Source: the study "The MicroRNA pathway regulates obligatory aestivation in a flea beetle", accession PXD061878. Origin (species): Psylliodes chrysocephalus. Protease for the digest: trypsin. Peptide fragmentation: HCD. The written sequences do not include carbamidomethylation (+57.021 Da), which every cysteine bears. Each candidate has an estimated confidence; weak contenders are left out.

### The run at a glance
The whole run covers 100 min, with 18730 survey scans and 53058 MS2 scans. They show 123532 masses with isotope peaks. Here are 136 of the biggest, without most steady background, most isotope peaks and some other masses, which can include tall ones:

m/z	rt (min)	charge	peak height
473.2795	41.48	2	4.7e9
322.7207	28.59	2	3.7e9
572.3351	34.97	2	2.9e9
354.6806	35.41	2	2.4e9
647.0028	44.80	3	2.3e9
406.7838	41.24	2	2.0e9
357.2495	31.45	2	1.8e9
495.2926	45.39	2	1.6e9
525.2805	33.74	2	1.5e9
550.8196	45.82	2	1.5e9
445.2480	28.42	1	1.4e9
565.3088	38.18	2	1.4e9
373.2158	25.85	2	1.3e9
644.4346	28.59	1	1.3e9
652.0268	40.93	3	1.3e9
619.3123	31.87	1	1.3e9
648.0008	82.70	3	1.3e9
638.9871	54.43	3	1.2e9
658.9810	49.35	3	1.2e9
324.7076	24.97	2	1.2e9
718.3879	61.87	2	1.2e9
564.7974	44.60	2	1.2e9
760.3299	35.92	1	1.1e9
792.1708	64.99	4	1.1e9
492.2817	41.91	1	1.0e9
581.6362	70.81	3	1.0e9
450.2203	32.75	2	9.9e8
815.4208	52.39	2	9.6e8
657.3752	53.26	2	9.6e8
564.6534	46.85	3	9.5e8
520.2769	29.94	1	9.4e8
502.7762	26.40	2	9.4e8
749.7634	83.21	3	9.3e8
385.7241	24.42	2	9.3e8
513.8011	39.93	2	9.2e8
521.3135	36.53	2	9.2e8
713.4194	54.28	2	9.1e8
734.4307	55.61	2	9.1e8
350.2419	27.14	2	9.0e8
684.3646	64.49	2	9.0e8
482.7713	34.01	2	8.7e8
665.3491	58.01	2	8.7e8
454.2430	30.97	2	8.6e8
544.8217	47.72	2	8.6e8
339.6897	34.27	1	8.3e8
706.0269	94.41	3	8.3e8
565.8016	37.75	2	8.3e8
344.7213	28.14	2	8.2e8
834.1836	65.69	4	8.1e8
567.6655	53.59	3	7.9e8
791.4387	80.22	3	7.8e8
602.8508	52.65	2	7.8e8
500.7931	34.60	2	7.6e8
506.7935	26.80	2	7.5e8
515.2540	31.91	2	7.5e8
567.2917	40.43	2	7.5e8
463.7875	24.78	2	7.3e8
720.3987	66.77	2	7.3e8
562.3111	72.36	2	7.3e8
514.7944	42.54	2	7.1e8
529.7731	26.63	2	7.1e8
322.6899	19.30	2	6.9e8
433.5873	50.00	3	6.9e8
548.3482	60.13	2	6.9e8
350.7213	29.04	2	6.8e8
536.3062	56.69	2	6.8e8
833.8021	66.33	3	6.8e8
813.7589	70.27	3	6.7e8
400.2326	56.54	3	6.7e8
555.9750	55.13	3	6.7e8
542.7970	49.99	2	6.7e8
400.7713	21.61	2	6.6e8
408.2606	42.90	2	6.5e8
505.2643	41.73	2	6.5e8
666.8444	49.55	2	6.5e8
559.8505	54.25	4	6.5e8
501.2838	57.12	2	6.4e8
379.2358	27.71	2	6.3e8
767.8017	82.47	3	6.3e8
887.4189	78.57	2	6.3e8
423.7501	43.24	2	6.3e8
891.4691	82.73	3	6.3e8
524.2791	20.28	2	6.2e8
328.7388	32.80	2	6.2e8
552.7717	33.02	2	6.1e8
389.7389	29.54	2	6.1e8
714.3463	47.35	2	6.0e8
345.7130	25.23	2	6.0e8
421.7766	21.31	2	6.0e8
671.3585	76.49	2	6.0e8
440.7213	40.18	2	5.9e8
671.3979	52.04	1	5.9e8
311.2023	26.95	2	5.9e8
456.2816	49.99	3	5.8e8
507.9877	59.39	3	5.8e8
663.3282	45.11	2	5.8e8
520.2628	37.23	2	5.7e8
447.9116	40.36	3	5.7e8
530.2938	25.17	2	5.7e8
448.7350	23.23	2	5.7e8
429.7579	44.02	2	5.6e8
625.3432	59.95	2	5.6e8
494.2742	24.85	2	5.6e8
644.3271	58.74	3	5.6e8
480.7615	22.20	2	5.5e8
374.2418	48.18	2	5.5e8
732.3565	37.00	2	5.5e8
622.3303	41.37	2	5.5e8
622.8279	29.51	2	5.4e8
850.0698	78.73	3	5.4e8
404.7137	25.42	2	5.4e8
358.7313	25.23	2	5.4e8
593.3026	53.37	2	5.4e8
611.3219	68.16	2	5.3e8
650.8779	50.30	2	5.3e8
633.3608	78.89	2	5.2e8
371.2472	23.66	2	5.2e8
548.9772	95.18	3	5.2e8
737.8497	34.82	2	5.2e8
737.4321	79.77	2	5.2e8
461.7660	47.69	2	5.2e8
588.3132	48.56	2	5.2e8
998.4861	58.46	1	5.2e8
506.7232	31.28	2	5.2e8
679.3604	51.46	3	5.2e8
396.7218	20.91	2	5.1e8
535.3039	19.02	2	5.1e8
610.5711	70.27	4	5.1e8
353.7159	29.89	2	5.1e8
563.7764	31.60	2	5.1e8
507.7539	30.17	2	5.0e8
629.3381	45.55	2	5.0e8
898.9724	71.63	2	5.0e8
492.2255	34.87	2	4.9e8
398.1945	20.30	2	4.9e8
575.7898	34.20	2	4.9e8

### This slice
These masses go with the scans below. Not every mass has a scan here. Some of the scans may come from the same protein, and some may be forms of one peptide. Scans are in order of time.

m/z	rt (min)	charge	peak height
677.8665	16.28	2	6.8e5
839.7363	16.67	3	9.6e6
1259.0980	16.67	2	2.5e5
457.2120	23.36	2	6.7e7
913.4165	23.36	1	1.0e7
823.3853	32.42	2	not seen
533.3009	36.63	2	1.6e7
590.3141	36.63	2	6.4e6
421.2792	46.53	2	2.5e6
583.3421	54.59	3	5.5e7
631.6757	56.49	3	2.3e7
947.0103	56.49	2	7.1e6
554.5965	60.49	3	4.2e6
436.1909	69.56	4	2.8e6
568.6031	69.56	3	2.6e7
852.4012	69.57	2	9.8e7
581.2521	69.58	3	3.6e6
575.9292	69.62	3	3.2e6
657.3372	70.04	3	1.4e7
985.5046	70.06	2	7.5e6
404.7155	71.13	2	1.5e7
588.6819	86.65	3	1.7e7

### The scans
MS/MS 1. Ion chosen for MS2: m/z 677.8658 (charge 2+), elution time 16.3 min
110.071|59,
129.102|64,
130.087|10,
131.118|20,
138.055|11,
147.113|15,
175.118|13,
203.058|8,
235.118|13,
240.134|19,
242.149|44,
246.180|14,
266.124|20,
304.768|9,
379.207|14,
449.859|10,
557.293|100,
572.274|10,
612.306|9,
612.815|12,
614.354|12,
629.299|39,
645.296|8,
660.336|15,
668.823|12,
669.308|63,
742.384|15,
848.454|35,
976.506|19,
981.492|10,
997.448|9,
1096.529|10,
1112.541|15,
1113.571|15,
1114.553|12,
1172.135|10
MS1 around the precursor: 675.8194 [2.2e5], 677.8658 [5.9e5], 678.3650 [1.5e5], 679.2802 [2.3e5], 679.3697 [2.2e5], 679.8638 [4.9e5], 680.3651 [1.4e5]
Putative peptide: LQHQFQQAQVK 99%
From: Probable prefoldin subunit 6 (PSYICH_LOCUS15344, A0A9P0DAK9)
Marked peaks:
- 110.071: H immonium
- 129.102: y1-H2O
- 130.087: y1-NH3
- 147.113: y1
- 242.149: b2
- 246.180: y2
- 266.124: int(QH)
- 379.207: b3
- 557.293: y9++
- 612.815: y10-NH3++
- 848.454: y7
- 976.506: y8
- 981.492: b8
- 1113.571: y9
Looks chimeric with: LQNQQIGPNGER, charge 2, m/z 677.35; its peaks: y1 175.118, y5 572.274, b5 612.306, y6 629.299, y7 742.384, y10 1112.541

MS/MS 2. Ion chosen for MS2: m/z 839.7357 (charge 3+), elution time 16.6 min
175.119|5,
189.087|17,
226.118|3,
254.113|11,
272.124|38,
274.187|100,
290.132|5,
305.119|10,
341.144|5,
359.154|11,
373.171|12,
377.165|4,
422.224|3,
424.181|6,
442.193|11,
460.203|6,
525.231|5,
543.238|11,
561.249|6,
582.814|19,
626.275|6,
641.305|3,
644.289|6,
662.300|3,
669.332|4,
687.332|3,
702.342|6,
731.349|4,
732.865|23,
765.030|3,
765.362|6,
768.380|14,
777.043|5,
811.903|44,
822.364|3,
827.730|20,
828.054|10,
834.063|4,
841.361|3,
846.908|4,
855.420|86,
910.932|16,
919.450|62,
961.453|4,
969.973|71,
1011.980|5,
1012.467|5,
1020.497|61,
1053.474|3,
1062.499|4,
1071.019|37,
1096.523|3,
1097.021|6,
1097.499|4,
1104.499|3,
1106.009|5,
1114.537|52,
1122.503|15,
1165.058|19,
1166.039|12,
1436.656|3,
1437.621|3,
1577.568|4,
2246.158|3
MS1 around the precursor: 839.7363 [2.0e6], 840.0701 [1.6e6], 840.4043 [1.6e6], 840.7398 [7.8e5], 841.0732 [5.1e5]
Putative peptide: STTSTTTQSSAGQDLAHRPSNDVR 99%
From: SHSP domain-containing protein (PSYICH_LOCUS2266, A0A9P0CE44)
Marked peaks:
- 175.119: y1
- 189.087: b2
- 272.124: b3-H2O
- 274.187: y2
- 290.132: b3
- 359.154: b4-H2O
- 377.165: b4
- 422.224: y7++
- 460.203: b5-H2O
- 561.249: b6-H2O
- 582.814: y10++
- 662.300: b7-H2O
- 669.332: y6-H2O
- 687.332: y6
- 732.865: y13++
- 768.380: y14++
- 777.043: y22+++
- 811.903: y15++
- 834.063: precursor-NH3+++
- 846.908: y16-NH3++
- 855.420: y16++
- 910.932: y17-NH3++
- 919.450: y17++
- 961.453: y18-NH3++
- 969.973: y18++
- 1011.980: y19-NH3++
- 1020.497: y19++
- 1053.474: b11
- 1062.499: y20-NH3++
- 1071.019: y20++
- 1106.009: y21-NH3++
- 1114.537: y21++
- 1122.503: b22++
- 1165.058: y22++

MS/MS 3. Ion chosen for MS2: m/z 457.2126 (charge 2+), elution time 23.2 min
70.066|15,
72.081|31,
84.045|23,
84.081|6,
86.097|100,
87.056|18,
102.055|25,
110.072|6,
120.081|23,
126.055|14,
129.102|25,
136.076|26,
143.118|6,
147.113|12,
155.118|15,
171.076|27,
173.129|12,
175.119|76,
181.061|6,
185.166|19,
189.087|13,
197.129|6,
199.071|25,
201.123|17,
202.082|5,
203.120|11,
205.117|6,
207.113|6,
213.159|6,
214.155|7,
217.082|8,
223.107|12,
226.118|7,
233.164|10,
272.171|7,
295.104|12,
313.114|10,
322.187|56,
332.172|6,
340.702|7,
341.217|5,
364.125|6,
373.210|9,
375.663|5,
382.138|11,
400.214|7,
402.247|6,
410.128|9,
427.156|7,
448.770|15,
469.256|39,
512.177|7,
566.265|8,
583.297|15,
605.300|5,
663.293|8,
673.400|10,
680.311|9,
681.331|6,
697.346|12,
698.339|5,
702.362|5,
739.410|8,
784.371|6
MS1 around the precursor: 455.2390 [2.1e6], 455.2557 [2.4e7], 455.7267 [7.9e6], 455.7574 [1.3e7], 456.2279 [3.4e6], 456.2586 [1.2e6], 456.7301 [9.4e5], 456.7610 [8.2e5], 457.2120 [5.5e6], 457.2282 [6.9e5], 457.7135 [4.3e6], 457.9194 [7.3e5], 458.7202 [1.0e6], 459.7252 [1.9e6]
Putative peptide: ESNNFFR 99%
From: SHSP domain-containing protein (PSYICH_LOCUS2266, A0A9P0CE44)
Marked peaks:
- 84.045: E-H2O immonium
- 87.056: N immonium
- 102.055: a1
- 120.081: F immonium
- 175.119: y1
- 189.087: a2
- 199.071: b2-H2O
- 217.082: b2
- 313.114: b3-H2O
- 322.187: y2
- 427.156: b4-H2O
- 469.256: y3
- 566.265: y4-NH3
- 583.297: y4
- 680.311: y5-NH3
- 697.346: y5
- 784.371: y6

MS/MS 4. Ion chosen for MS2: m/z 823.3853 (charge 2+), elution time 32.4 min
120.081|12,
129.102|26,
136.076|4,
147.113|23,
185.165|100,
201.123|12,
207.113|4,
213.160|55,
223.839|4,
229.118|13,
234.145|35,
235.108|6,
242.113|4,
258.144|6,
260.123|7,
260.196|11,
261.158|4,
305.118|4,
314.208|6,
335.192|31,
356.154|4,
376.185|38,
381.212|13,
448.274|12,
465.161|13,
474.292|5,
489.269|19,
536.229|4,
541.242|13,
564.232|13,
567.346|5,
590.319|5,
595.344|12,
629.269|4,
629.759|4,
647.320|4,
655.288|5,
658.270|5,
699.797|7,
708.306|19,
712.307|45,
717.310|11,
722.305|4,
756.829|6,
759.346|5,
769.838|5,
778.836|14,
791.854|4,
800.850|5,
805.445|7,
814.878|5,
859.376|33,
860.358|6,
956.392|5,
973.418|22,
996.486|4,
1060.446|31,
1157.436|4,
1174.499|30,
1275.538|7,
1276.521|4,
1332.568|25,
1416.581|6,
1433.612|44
Putative peptide: LVTGTNSNFGNCFSK 99%
From: Uncharacterized protein (PSYICH_LOCUS15522, A0A9P0D767)
Marked peaks:
- 120.081: F immonium
- 129.102: y1-H2O
- 147.113: y1
- 185.165: a2
- 201.123: int(VT)
- 207.113: int(FS-CO)
- 213.160: b2
- 234.145: y2
- 235.108: int(FS)
- 242.113: int(TGT-H2O)
- 258.144: int(VTG)
- 260.123: int(TGT)
- 314.208: b3
- 381.212: y3
- 541.242: y4
- 629.269: y11-H2O++
- 629.759: y11-NH3++
- 655.288: y5
- 658.270: y12-NH3++
- 708.306: y13-H2O++
- 712.307: y6
- 717.310: y13++
- 814.878: precursor-NH3++
- 859.376: y7
- 956.392: y8-NH3
- 973.418: y8
- 1060.446: y9
- 1174.499: y10
- 1275.538: y11
- 1332.568: y12
- 1416.581: y13-NH3
- 1433.612: y13

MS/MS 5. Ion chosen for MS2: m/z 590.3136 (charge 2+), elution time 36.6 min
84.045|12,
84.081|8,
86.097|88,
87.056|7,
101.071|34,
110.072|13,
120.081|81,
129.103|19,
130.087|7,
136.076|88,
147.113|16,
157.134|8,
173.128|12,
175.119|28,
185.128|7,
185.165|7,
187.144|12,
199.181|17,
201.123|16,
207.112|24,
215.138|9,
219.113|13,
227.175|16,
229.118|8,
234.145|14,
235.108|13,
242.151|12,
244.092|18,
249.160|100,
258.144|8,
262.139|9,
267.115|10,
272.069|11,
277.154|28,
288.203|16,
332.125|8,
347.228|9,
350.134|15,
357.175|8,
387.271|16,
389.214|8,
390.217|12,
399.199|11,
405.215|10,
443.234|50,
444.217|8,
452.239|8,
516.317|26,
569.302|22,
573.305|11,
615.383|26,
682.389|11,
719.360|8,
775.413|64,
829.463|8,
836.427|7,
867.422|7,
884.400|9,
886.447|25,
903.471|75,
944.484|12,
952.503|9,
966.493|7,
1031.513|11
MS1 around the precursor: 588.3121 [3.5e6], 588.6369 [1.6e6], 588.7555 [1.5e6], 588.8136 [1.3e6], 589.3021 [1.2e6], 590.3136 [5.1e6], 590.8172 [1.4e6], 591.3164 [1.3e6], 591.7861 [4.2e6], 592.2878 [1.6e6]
Putative peptide: YLQCVEVLR 99%
From: Peptidase S1 domain-containing protein (PSYICH_LOCUS6263, A0A9P0GDH4)
Marked peaks:
- 84.045: E-H2O immonium
- 86.097: L/I immonium
- 101.071: Q immonium
- 136.076: Y immonium
- 175.119: y1
- 201.123: int(VE-CO)
- 229.118: int(VE)
- 242.151: int(LQ)
- 249.160: a2
- 277.154: b2
- 288.203: y2
- 387.271: y3
- 405.215: b3
- 443.234: y7-H2O++
- 452.239: y7++
- 516.317: y4
- 615.383: y5
- 775.413: y6
- 886.447: y7-NH3
- 903.471: y7

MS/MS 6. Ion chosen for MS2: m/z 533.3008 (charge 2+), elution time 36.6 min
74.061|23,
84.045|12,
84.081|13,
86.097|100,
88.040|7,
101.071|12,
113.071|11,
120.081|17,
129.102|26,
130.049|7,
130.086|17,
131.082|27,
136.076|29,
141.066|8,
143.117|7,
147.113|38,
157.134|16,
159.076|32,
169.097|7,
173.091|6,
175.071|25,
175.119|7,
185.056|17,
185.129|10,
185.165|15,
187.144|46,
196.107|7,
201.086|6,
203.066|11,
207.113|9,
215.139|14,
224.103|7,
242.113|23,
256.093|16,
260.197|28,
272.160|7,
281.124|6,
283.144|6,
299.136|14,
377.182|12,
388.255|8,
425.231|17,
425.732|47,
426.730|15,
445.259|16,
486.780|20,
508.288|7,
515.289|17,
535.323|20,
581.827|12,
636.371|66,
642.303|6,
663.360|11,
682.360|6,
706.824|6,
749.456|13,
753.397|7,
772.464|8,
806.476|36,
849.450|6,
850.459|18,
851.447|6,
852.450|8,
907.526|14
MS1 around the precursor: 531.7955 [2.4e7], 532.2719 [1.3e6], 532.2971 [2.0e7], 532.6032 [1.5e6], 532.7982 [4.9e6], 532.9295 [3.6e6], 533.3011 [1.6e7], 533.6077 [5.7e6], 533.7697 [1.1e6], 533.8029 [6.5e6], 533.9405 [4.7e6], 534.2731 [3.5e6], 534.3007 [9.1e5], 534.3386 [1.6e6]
Putative peptide: GTTGITFQLK 99%
From: Takeout (PSYICH_LOCUS2767, A0A9P0G9B1)
Marked peaks:
- 74.061: T immonium
- 84.045: Q-NH3 immonium
- 84.081: K-NH3 immonium
- 86.097: L/I immonium
- 101.071: Q immonium
- 120.081: F immonium
- 129.102: y1-H2O
- 130.086: y1-NH3
- 131.082: a2
- 141.066: b2-H2O
- 147.113: y1
- 159.076: b2
- 187.144: int(IT-CO)
- 215.139: int(IT)
- 242.113: b3-H2O
- 260.197: y2
- 272.160: int(TGI)
- 299.136: b4-H2O
- 377.182: int(TFQ)
- 388.255: y3
- 445.259: y8-H2O++
- 535.323: y4
- 636.371: y5
- 749.456: y6
- 806.476: y7
- 907.526: y8

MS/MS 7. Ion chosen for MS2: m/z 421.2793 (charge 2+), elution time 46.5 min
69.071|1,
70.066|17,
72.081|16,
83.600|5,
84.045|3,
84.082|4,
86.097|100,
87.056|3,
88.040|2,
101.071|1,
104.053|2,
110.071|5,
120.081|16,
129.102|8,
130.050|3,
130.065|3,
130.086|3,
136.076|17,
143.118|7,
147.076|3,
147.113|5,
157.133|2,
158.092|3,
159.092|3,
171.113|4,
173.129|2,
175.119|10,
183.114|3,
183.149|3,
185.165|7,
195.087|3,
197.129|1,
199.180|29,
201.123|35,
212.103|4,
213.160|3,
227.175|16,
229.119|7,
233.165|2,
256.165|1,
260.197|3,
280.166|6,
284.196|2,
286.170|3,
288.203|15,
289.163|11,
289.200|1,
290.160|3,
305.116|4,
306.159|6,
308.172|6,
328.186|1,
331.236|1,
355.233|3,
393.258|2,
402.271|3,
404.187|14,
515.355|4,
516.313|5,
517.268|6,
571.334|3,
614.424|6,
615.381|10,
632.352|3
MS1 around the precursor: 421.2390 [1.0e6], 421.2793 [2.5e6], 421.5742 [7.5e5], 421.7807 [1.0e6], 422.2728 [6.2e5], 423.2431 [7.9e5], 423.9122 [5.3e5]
Putative peptide: ILVIDIR 80%
From: TBC domain-containing protein kinase-like protein (PSYICH_LOCUS10621, A0A9P0GBM8), if the peptide is right
Marked peaks:
- 72.081: V immonium
- 86.097: L/I immonium
- 88.040: D immonium
- 158.092: y1-NH3
- 175.119: y1
- 185.165: int(LV-CO)
- 199.180: a2
- 201.123: int(ID-CO)
- 213.160: int(LV)
- 227.175: b2
- 229.119: int(ID)
- 288.203: y2
- 328.186: int(VID)
- 516.313: y4
- 615.381: y5

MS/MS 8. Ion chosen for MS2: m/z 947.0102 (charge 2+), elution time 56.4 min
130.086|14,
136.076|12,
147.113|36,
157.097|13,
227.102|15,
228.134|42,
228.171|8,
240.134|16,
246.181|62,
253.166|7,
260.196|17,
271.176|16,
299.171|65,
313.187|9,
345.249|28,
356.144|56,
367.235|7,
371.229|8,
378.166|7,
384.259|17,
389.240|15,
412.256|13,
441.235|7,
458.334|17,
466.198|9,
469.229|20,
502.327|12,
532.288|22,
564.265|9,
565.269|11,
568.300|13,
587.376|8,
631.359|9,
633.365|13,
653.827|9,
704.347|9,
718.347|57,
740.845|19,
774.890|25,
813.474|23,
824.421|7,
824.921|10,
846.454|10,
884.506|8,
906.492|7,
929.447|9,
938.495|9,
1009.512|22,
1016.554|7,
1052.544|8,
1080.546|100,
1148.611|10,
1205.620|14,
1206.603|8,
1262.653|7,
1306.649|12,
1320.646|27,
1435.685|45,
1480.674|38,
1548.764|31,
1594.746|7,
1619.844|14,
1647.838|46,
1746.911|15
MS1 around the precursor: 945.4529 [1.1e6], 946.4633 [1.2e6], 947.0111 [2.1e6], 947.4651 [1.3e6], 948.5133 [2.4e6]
Putative peptide: LRFDVSQYAPEEIVVK 99%
From: SHSP domain-containing protein (PSYICH_LOCUS2266, A0A9P0CE44)
Marked peaks:
- 130.086: y1-NH3
- 136.076: Y immonium
- 147.113: y1
- 227.102: int(PE)
- 228.171: y2-H2O
- 246.181: y2
- 253.166: b2-NH3
- 345.249: y3
- 356.144: int(PEE)
- 458.334: y4
- 469.229: int(PEEI)
- 532.288: b4
- 568.300: int(PEEIV)
- 587.376: y5
- 631.359: b5
- 653.827: b11++
- 718.347: b12++
- 774.890: b13++
- 813.474: y7
- 824.421: b14++
- 824.921: b14++ isotope
- 846.454: b7
- 884.506: y8
- 938.495: precursor-NH3++
- 1009.512: b8
- 1080.546: b9
- 1262.653: y11
- 1306.649: b11
- 1435.685: b12
- 1548.764: b13
- 1619.844: a14
- 1647.838: b14
- 1746.911: b15

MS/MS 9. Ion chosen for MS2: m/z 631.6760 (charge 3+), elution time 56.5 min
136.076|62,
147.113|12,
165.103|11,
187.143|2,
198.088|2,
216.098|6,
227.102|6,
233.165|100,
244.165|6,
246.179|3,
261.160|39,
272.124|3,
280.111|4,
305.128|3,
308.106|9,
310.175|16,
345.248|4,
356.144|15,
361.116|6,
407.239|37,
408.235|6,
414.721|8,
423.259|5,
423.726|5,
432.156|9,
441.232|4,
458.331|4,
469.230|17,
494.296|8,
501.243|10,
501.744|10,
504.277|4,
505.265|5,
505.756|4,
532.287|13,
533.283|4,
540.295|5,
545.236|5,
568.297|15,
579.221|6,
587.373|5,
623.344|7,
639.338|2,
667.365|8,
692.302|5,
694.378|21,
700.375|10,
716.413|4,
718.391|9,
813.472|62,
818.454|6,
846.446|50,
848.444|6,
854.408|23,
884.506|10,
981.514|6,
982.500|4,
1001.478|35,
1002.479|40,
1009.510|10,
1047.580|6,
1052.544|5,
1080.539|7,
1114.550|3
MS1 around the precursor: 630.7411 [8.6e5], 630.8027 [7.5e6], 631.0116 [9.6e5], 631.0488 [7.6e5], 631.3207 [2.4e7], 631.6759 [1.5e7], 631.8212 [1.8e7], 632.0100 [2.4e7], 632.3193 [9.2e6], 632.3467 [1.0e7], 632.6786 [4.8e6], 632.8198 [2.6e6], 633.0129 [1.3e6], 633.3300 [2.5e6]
Same neutral mass as scan 8, at another charge and at about the same time. The peaks in common include scan 8's b9, y1, y2, y3, y4, y5, y7 and y8.
Putative peptide: LRFDVSQYAPEEIVVK 99%
From: SHSP domain-containing protein (PSYICH_LOCUS2266, A0A9P0CE44)
Marked peaks:
- 136.076: Y immonium
- 147.113: y1
- 246.179: y2
- 345.248: y3
- 356.144: int(PEE)
- 407.239: y7++
- 414.721: b7-H2O++
- 423.726: b7++
- 458.331: y4
- 469.230: int(PEEI)
- 505.265: b8++
- 532.287: b4
- 568.297: int(PEEIV)
- 587.373: y5
- 667.365: int(PEEIVV)
- 700.375: b6-H2O
- 716.413: y6
- 718.391: b6
- 813.472: y7
- 818.454: a7
- 846.446: b7
- 884.506: y8
- 981.514: a8
- 1009.510: b8
- 1047.580: y9
- 1052.544: a9
- 1080.539: b9

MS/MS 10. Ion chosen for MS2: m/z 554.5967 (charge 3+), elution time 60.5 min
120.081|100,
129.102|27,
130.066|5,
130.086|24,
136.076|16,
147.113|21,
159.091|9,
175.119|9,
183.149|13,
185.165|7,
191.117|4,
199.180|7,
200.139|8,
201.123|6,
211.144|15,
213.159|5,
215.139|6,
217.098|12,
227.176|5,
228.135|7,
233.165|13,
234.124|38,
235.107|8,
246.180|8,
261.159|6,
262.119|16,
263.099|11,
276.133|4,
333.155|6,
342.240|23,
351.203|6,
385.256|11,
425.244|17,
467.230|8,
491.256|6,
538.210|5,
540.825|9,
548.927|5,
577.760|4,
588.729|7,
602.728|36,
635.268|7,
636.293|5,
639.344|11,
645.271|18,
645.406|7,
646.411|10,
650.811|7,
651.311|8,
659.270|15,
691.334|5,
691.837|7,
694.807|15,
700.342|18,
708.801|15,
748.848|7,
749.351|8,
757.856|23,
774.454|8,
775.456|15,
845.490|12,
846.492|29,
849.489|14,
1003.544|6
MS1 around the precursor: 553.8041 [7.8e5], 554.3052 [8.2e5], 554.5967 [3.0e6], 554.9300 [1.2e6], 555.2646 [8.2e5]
Putative peptide: FDVSQYAPEEIVVK plus a calcium ion in place of two protons (+37.947 Da), site not determined 40%
From: SHSP domain-containing protein (PSYICH_LOCUS2266, A0A9P0CE44), if the peptide is right
Marked peaks:
- 120.081: F immonium
- 129.102: y1-H2O
- 130.086: y1-NH3
- 136.076: Y immonium
- 147.113: y1
- 235.107: a2
- 246.180: y2
- 263.099: b2
- 467.230: y12+++
- 548.927: precursor-NH3+++
- 650.811: y11++
- 651.311: y11++ isotope
- 691.334: y12-H2O++
- 691.837: y12-NH3++
- 700.342: y12++
- 748.848: y13-H2O++
- 749.351: y13-NH3++
- 757.856: y13++

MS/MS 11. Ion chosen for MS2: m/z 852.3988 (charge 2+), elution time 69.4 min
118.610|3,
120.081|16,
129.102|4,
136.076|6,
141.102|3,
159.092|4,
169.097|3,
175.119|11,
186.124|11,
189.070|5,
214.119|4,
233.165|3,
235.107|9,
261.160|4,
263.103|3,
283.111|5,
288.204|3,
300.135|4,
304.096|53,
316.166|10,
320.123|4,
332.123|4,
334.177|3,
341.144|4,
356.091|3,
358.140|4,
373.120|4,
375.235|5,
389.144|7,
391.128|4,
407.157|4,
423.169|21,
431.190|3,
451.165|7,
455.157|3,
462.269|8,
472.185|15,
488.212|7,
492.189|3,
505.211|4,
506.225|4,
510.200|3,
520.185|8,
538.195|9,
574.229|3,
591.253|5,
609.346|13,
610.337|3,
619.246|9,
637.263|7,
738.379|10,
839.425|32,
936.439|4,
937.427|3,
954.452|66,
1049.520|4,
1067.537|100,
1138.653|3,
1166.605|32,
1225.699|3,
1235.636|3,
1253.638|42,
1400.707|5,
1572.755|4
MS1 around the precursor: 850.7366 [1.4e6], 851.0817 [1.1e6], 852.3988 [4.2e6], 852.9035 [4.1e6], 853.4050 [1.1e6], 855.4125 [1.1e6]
Putative peptide: MGDFSVIDTEFSSIR 99%
From: SHSP domain-containing protein (PSYICH_LOCUS2266, A0A9P0CE44)
Marked peaks:
- 120.081: F immonium
- 175.119: y1
- 189.070: b2
- 235.107: int(FS)
- 263.103: int(DF)
- 288.204: y2
- 304.096: b3
- 316.166: int(FSV-H2O)
- 320.123: int(GDF)
- 334.177: int(FSV)
- 375.235: y3
- 407.157: int(GDFS)
- 423.169: a4
- 451.165: b4
- 462.269: y4
- 510.200: a5
- 520.185: b5-H2O
- 538.195: b5
- 637.263: b6
- 738.379: y6
- 839.425: y7
- 936.439: y8-H2O
- 937.427: y8-NH3
- 954.452: y8
- 1049.520: y9-H2O
- 1067.537: y9
- 1166.605: y10
- 1235.636: y11-H2O
- 1253.638: y11
- 1400.707: y12
- 1572.755: y14

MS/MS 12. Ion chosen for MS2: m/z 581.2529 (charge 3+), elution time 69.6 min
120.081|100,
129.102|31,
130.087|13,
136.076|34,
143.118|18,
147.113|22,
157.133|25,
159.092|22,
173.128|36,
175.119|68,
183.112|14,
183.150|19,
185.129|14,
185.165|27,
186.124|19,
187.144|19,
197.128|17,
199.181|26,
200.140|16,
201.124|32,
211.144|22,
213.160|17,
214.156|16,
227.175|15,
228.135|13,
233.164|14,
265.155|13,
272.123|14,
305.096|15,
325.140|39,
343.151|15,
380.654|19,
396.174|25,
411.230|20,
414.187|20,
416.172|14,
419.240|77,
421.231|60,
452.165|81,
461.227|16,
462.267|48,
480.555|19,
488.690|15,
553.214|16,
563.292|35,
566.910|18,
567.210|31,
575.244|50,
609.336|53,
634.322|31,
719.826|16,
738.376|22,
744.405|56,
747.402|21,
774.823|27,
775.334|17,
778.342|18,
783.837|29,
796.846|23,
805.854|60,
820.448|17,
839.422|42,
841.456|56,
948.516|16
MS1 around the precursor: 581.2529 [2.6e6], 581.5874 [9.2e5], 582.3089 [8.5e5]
Relative to scan 11, the neutral mass is about 37.95 Da heavier. The peaks in common include scan 11's y1, y4, y6 and y7.
Putative peptide: MGDFSVIDTEFSSIR with a calcium ion in place of two protons (+37.947 Da) (unlocalised) 90%
From: SHSP domain-containing protein (PSYICH_LOCUS2266, A0A9P0CE44)
Marked peaks:
- 120.081: F immonium
- 175.119: y1
- 462.267: y4
- 575.244: precursor-H2O+++
- 609.336: y5
- 719.826: y12++
- 738.376: y6
- 796.846: y14-H2O++
- 805.854: y14++
- 839.422: y7

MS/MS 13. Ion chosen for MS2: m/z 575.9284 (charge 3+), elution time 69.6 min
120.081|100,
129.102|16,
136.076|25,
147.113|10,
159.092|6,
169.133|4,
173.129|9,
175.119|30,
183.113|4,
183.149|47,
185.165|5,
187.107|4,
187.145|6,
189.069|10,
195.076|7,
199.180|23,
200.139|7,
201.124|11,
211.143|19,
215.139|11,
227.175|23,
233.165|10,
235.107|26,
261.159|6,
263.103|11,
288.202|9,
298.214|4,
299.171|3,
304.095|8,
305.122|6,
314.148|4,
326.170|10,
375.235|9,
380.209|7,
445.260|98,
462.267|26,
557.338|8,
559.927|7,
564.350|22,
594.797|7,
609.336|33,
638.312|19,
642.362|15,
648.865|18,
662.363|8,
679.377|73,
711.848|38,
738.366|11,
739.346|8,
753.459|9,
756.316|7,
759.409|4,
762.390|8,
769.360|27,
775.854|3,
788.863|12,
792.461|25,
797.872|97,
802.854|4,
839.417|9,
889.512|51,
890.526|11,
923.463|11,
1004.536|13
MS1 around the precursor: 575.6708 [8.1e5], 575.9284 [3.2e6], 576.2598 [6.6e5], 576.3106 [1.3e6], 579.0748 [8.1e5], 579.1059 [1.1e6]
Against scan 11, the neutral mass is about 21.98 Da heavier. Shared peaks include scan 11's b2, b3, y1, y2, y3 and y4.
Putative peptide: MGDFSVIDTEFSSIR and a sodium ion in place of a proton (+21.982 Da), position not fixed by the fragments 90%
From: SHSP domain-containing protein (PSYICH_LOCUS2266, A0A9P0CE44)
Marked peaks:
- 120.081: F immonium
- 175.119: y1
- 189.069: b2
- 288.202: y2
- 304.095: b3
- 375.235: y3
- 462.267: y4
- 594.797: y10++
- 609.336: y5
- 638.312: y11++
- 711.848: y12++
- 769.360: y13++
- 788.863: y14-H2O++
- 797.872: y14++

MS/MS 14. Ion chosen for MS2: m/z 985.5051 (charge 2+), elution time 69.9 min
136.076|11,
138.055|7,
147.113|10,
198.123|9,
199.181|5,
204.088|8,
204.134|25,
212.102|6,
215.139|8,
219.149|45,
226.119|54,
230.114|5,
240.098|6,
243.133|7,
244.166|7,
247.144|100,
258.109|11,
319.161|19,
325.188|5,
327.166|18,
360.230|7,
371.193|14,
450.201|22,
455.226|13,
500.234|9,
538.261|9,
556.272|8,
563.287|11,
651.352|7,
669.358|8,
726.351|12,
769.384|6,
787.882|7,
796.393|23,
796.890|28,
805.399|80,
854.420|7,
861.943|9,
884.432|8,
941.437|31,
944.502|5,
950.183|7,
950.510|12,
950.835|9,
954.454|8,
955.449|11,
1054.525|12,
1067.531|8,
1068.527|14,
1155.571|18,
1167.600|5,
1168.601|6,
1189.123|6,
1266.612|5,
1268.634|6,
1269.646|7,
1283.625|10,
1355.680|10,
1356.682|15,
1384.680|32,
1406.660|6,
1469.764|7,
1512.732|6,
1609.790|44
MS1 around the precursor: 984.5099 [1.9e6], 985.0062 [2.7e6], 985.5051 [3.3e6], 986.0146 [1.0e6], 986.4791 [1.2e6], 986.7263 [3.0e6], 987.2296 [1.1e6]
Putative peptide: VFIPQTQTISQYLMDGK selected as M+1 99%
From: Takeout (PSYICH_LOCUS2767, A0A9P0G9B1)
Marked peaks:
- 136.076: Y immonium
- 147.113: y1
- 198.123: int(PQ-CO)
- 204.134: y2
- 212.102: int(QT-H2O)
- 215.139: int(TI)
- 219.149: a2
- 226.119: int(PQ)
- 230.114: int(QT)
- 247.144: b2
- 319.161: y3
- 327.166: int(PQT)
- 360.230: b3
- 450.201: y4
- 455.226: int(PQTQ)
- 556.272: int(PQTQT)
- 563.287: y5
- 669.358: b6-NH3
- 726.351: y6
- 796.393: y14-H2O++
- 796.890: y14-NH3++
- 805.399: y14++
- 861.943: y15++
- 941.437: y8
- 1054.525: y9
- 1155.571: y10
- 1266.612: y11-NH3
- 1283.625: y11
- 1384.680: y12
- 1512.732: y13
- 1609.790: y14

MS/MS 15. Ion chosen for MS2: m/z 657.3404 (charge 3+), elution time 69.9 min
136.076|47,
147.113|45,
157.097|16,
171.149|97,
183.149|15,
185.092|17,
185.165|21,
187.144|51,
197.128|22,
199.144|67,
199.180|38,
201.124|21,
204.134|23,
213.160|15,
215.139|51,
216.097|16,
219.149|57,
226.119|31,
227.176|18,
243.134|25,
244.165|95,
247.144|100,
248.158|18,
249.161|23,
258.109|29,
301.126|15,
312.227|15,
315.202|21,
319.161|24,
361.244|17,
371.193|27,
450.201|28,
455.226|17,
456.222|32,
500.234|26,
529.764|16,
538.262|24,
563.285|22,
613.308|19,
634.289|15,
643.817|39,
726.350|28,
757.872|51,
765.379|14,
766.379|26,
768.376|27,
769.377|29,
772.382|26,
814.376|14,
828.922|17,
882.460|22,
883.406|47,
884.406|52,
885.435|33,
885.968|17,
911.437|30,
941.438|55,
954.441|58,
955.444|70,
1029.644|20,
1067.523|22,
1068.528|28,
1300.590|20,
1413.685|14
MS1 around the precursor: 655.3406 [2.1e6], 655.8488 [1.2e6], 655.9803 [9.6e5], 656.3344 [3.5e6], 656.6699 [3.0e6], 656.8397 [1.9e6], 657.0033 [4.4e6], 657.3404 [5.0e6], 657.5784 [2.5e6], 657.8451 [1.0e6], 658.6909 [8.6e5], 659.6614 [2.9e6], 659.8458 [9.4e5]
Putative peptide: VFIPQTQTISQYLMDGK selected as M+1 95%
From: Takeout (PSYICH_LOCUS2767, A0A9P0G9B1)
Marked peaks:
- 136.076: Y immonium
- 147.113: y1
- 204.134: y2
- 219.149: a2
- 247.144: b2
- 319.161: y3
- 450.201: y4
- 455.226: int(PQTQ)
- 563.285: y5
- 726.350: y6
- 941.438: y8

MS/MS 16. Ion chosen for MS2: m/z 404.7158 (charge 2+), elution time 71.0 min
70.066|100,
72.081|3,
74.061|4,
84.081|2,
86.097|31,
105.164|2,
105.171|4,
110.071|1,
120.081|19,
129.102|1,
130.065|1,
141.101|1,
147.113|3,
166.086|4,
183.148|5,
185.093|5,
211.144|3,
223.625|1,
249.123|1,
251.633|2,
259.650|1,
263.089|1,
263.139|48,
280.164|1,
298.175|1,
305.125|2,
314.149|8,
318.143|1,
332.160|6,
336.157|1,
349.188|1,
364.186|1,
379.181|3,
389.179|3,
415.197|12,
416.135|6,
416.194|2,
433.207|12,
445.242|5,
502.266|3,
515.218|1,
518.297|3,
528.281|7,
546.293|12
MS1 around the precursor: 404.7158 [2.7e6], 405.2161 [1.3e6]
Putative peptide: IPSFTPF 95%
From: Takeout (PSYICH_LOCUS2767, A0A9P0G9B1)
Marked peaks:
- 70.066: P immonium
- 74.061: T immonium
- 86.097: L/I immonium
- 120.081: F immonium
- 166.086: y1
- 183.148: a2
- 185.093: int(PS)
- 211.144: b2
- 249.123: int(FT)
- 263.139: y2
- 280.164: b3-H2O
- 298.175: b3
- 314.149: int(PSF-H2O)
- 318.143: int(SFT-H2O)
- 332.160: int(PSF)
- 336.157: int(SFT)
- 364.186: y3
- 433.207: int(PSFT)
- 445.242: b4
- 518.297: a5
- 528.281: b5-H2O
- 546.293: b5

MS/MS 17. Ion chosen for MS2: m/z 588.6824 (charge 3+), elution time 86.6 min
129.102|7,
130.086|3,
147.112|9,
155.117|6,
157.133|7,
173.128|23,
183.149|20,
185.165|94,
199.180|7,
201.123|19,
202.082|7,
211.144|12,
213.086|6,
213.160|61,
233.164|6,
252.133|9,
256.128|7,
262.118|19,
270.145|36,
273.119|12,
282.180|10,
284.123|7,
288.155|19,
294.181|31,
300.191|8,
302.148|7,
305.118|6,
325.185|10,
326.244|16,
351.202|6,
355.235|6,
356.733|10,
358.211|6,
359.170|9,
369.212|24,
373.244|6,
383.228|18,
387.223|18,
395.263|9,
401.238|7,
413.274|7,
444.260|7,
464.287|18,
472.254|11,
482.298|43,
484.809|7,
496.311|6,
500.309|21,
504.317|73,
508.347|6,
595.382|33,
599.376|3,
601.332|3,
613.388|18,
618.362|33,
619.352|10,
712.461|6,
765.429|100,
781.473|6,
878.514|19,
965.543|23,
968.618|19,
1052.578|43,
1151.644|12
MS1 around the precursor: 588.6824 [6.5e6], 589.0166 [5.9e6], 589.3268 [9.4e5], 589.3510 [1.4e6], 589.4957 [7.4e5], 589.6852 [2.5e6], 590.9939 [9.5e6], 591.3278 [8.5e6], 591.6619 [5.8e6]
Putative peptide: VIISSIVSSIFNPIFK 99%
From: Takeout (PSYICH_LOCUS2767, A0A9P0G9B1)
Marked peaks:
- 129.102: y1-H2O
- 130.086: y1-NH3
- 147.112: y1
- 173.128: int(IS-CO)
- 183.149: int(PI-CO)
- 185.165: a2
- 201.123: int(IS)
- 211.144: int(PI)
- 213.160: b2
- 262.118: int(FN)
- 270.145: int(ISS-H2O)
- 282.180: int(SIV-H2O)
- 288.155: int(ISS)
- 294.181: y2
- 300.191: int(SIV)
- 325.185: int(NPI)
- 326.244: b3
- 358.211: int(PIF)
- 359.170: int(FNP)
- 387.223: int(SSIV)
- 395.263: b4-H2O
- 401.238: int(IISS)
- 413.274: b4
- 472.254: int(IFNP)
- 482.298: b5-H2O
- 500.309: b5
- 504.317: y4
- 595.382: b6-H2O
- 601.332: y5-NH3
- 613.388: b6
- 618.362: y5
- 712.461: b7
- 765.429: y6
- 878.514: y7
- 965.543: y8
- 1052.578: y9
- 1151.644: y10

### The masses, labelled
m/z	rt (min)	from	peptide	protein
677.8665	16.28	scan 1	LQHQFQQAQVK	Probable prefoldin subunit 6 (A0A9P0DAK9)
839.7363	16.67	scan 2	STTSTTTQSSAGQDLAHRPSNDVR	SHSP domain-containing protein (A0A9P0CE44)
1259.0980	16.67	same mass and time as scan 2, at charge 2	STTSTTTQSSAGQDLAHRPSNDVR	SHSP domain-containing protein (A0A9P0CE44)
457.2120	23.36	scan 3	ESNNFFR	SHSP domain-containing protein (A0A9P0CE44)
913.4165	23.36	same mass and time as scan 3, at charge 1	ESNNFFR	SHSP domain-containing protein (A0A9P0CE44)
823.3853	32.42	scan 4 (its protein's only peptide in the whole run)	LVTGTNSNFGNCFSK	Uncharacterized protein (A0A9P0D767) (rests on one peptide)
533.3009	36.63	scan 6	GTTGITFQLK	Takeout (A0A9P0G9B1)
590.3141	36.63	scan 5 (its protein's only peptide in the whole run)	YLQCVEVLR	Peptidase S1 domain-containing protein (A0A9P0GDH4) (rests on one peptide)
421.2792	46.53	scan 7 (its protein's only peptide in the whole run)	ILVIDIR (uncertain)	TBC domain-containing protein kinase-like protein (A0A9P0GBM8), if the peptide is right (rests on one peptide)
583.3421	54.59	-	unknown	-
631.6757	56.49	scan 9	LRFDVSQYAPEEIVVK	SHSP domain-containing protein (A0A9P0CE44)
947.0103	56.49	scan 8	LRFDVSQYAPEEIVVK	SHSP domain-containing protein (A0A9P0CE44)
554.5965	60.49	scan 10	FDVSQYAPEEIVVK with a calcium ion in place of two protons (+37.947 Da); the site is not settled (only a guess)	SHSP domain-containing protein (A0A9P0CE44), if the peptide is right
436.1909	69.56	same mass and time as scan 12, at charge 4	MGDFSVIDTEFSSIR + a calcium ion in place of two protons (+37.947 Da) (site open)	SHSP domain-containing protein (A0A9P0CE44)
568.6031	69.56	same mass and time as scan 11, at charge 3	MGDFSVIDTEFSSIR	SHSP domain-containing protein (A0A9P0CE44)
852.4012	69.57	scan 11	MGDFSVIDTEFSSIR	SHSP domain-containing protein (A0A9P0CE44)
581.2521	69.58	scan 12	MGDFSVIDTEFSSIR with a calcium ion in place of two protons (+37.947 Da); the site is not settled	SHSP domain-containing protein (A0A9P0CE44)
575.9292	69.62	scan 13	MGDFSVIDTEFSSIR, carrying a sodium ion in place of a proton (+21.982 Da) at an undetermined site	SHSP domain-containing protein (A0A9P0CE44)
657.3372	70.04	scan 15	VFIPQTQTISQYLMDGK selected as M+1	Takeout (A0A9P0G9B1)
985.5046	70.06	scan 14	VFIPQTQTISQYLMDGK selected as M+1	Takeout (A0A9P0G9B1)
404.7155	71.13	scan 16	IPSFTPF	Takeout (A0A9P0G9B1)
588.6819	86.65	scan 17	VIISSIVSSIFNPIFK	Takeout (A0A9P0G9B1)

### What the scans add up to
- Scans 2, 3, 8, 9, 11, 12 and 13: 4 peptides of SHSP domain-containing protein (PSYICH_LOCUS2266, A0A9P0CE44). These scans cover residues 13-27, 52-82 and 104-119 of its 189 residues. Scan 10 may belong here too.
- Scans 6, 14, 15, 16 and 17: 4 peptides of Takeout (PSYICH_LOCUS2767, A0A9P0G9B1). These scans cover residues 60-66, 75-84, 112-128 and 222-237 of its 247 residues.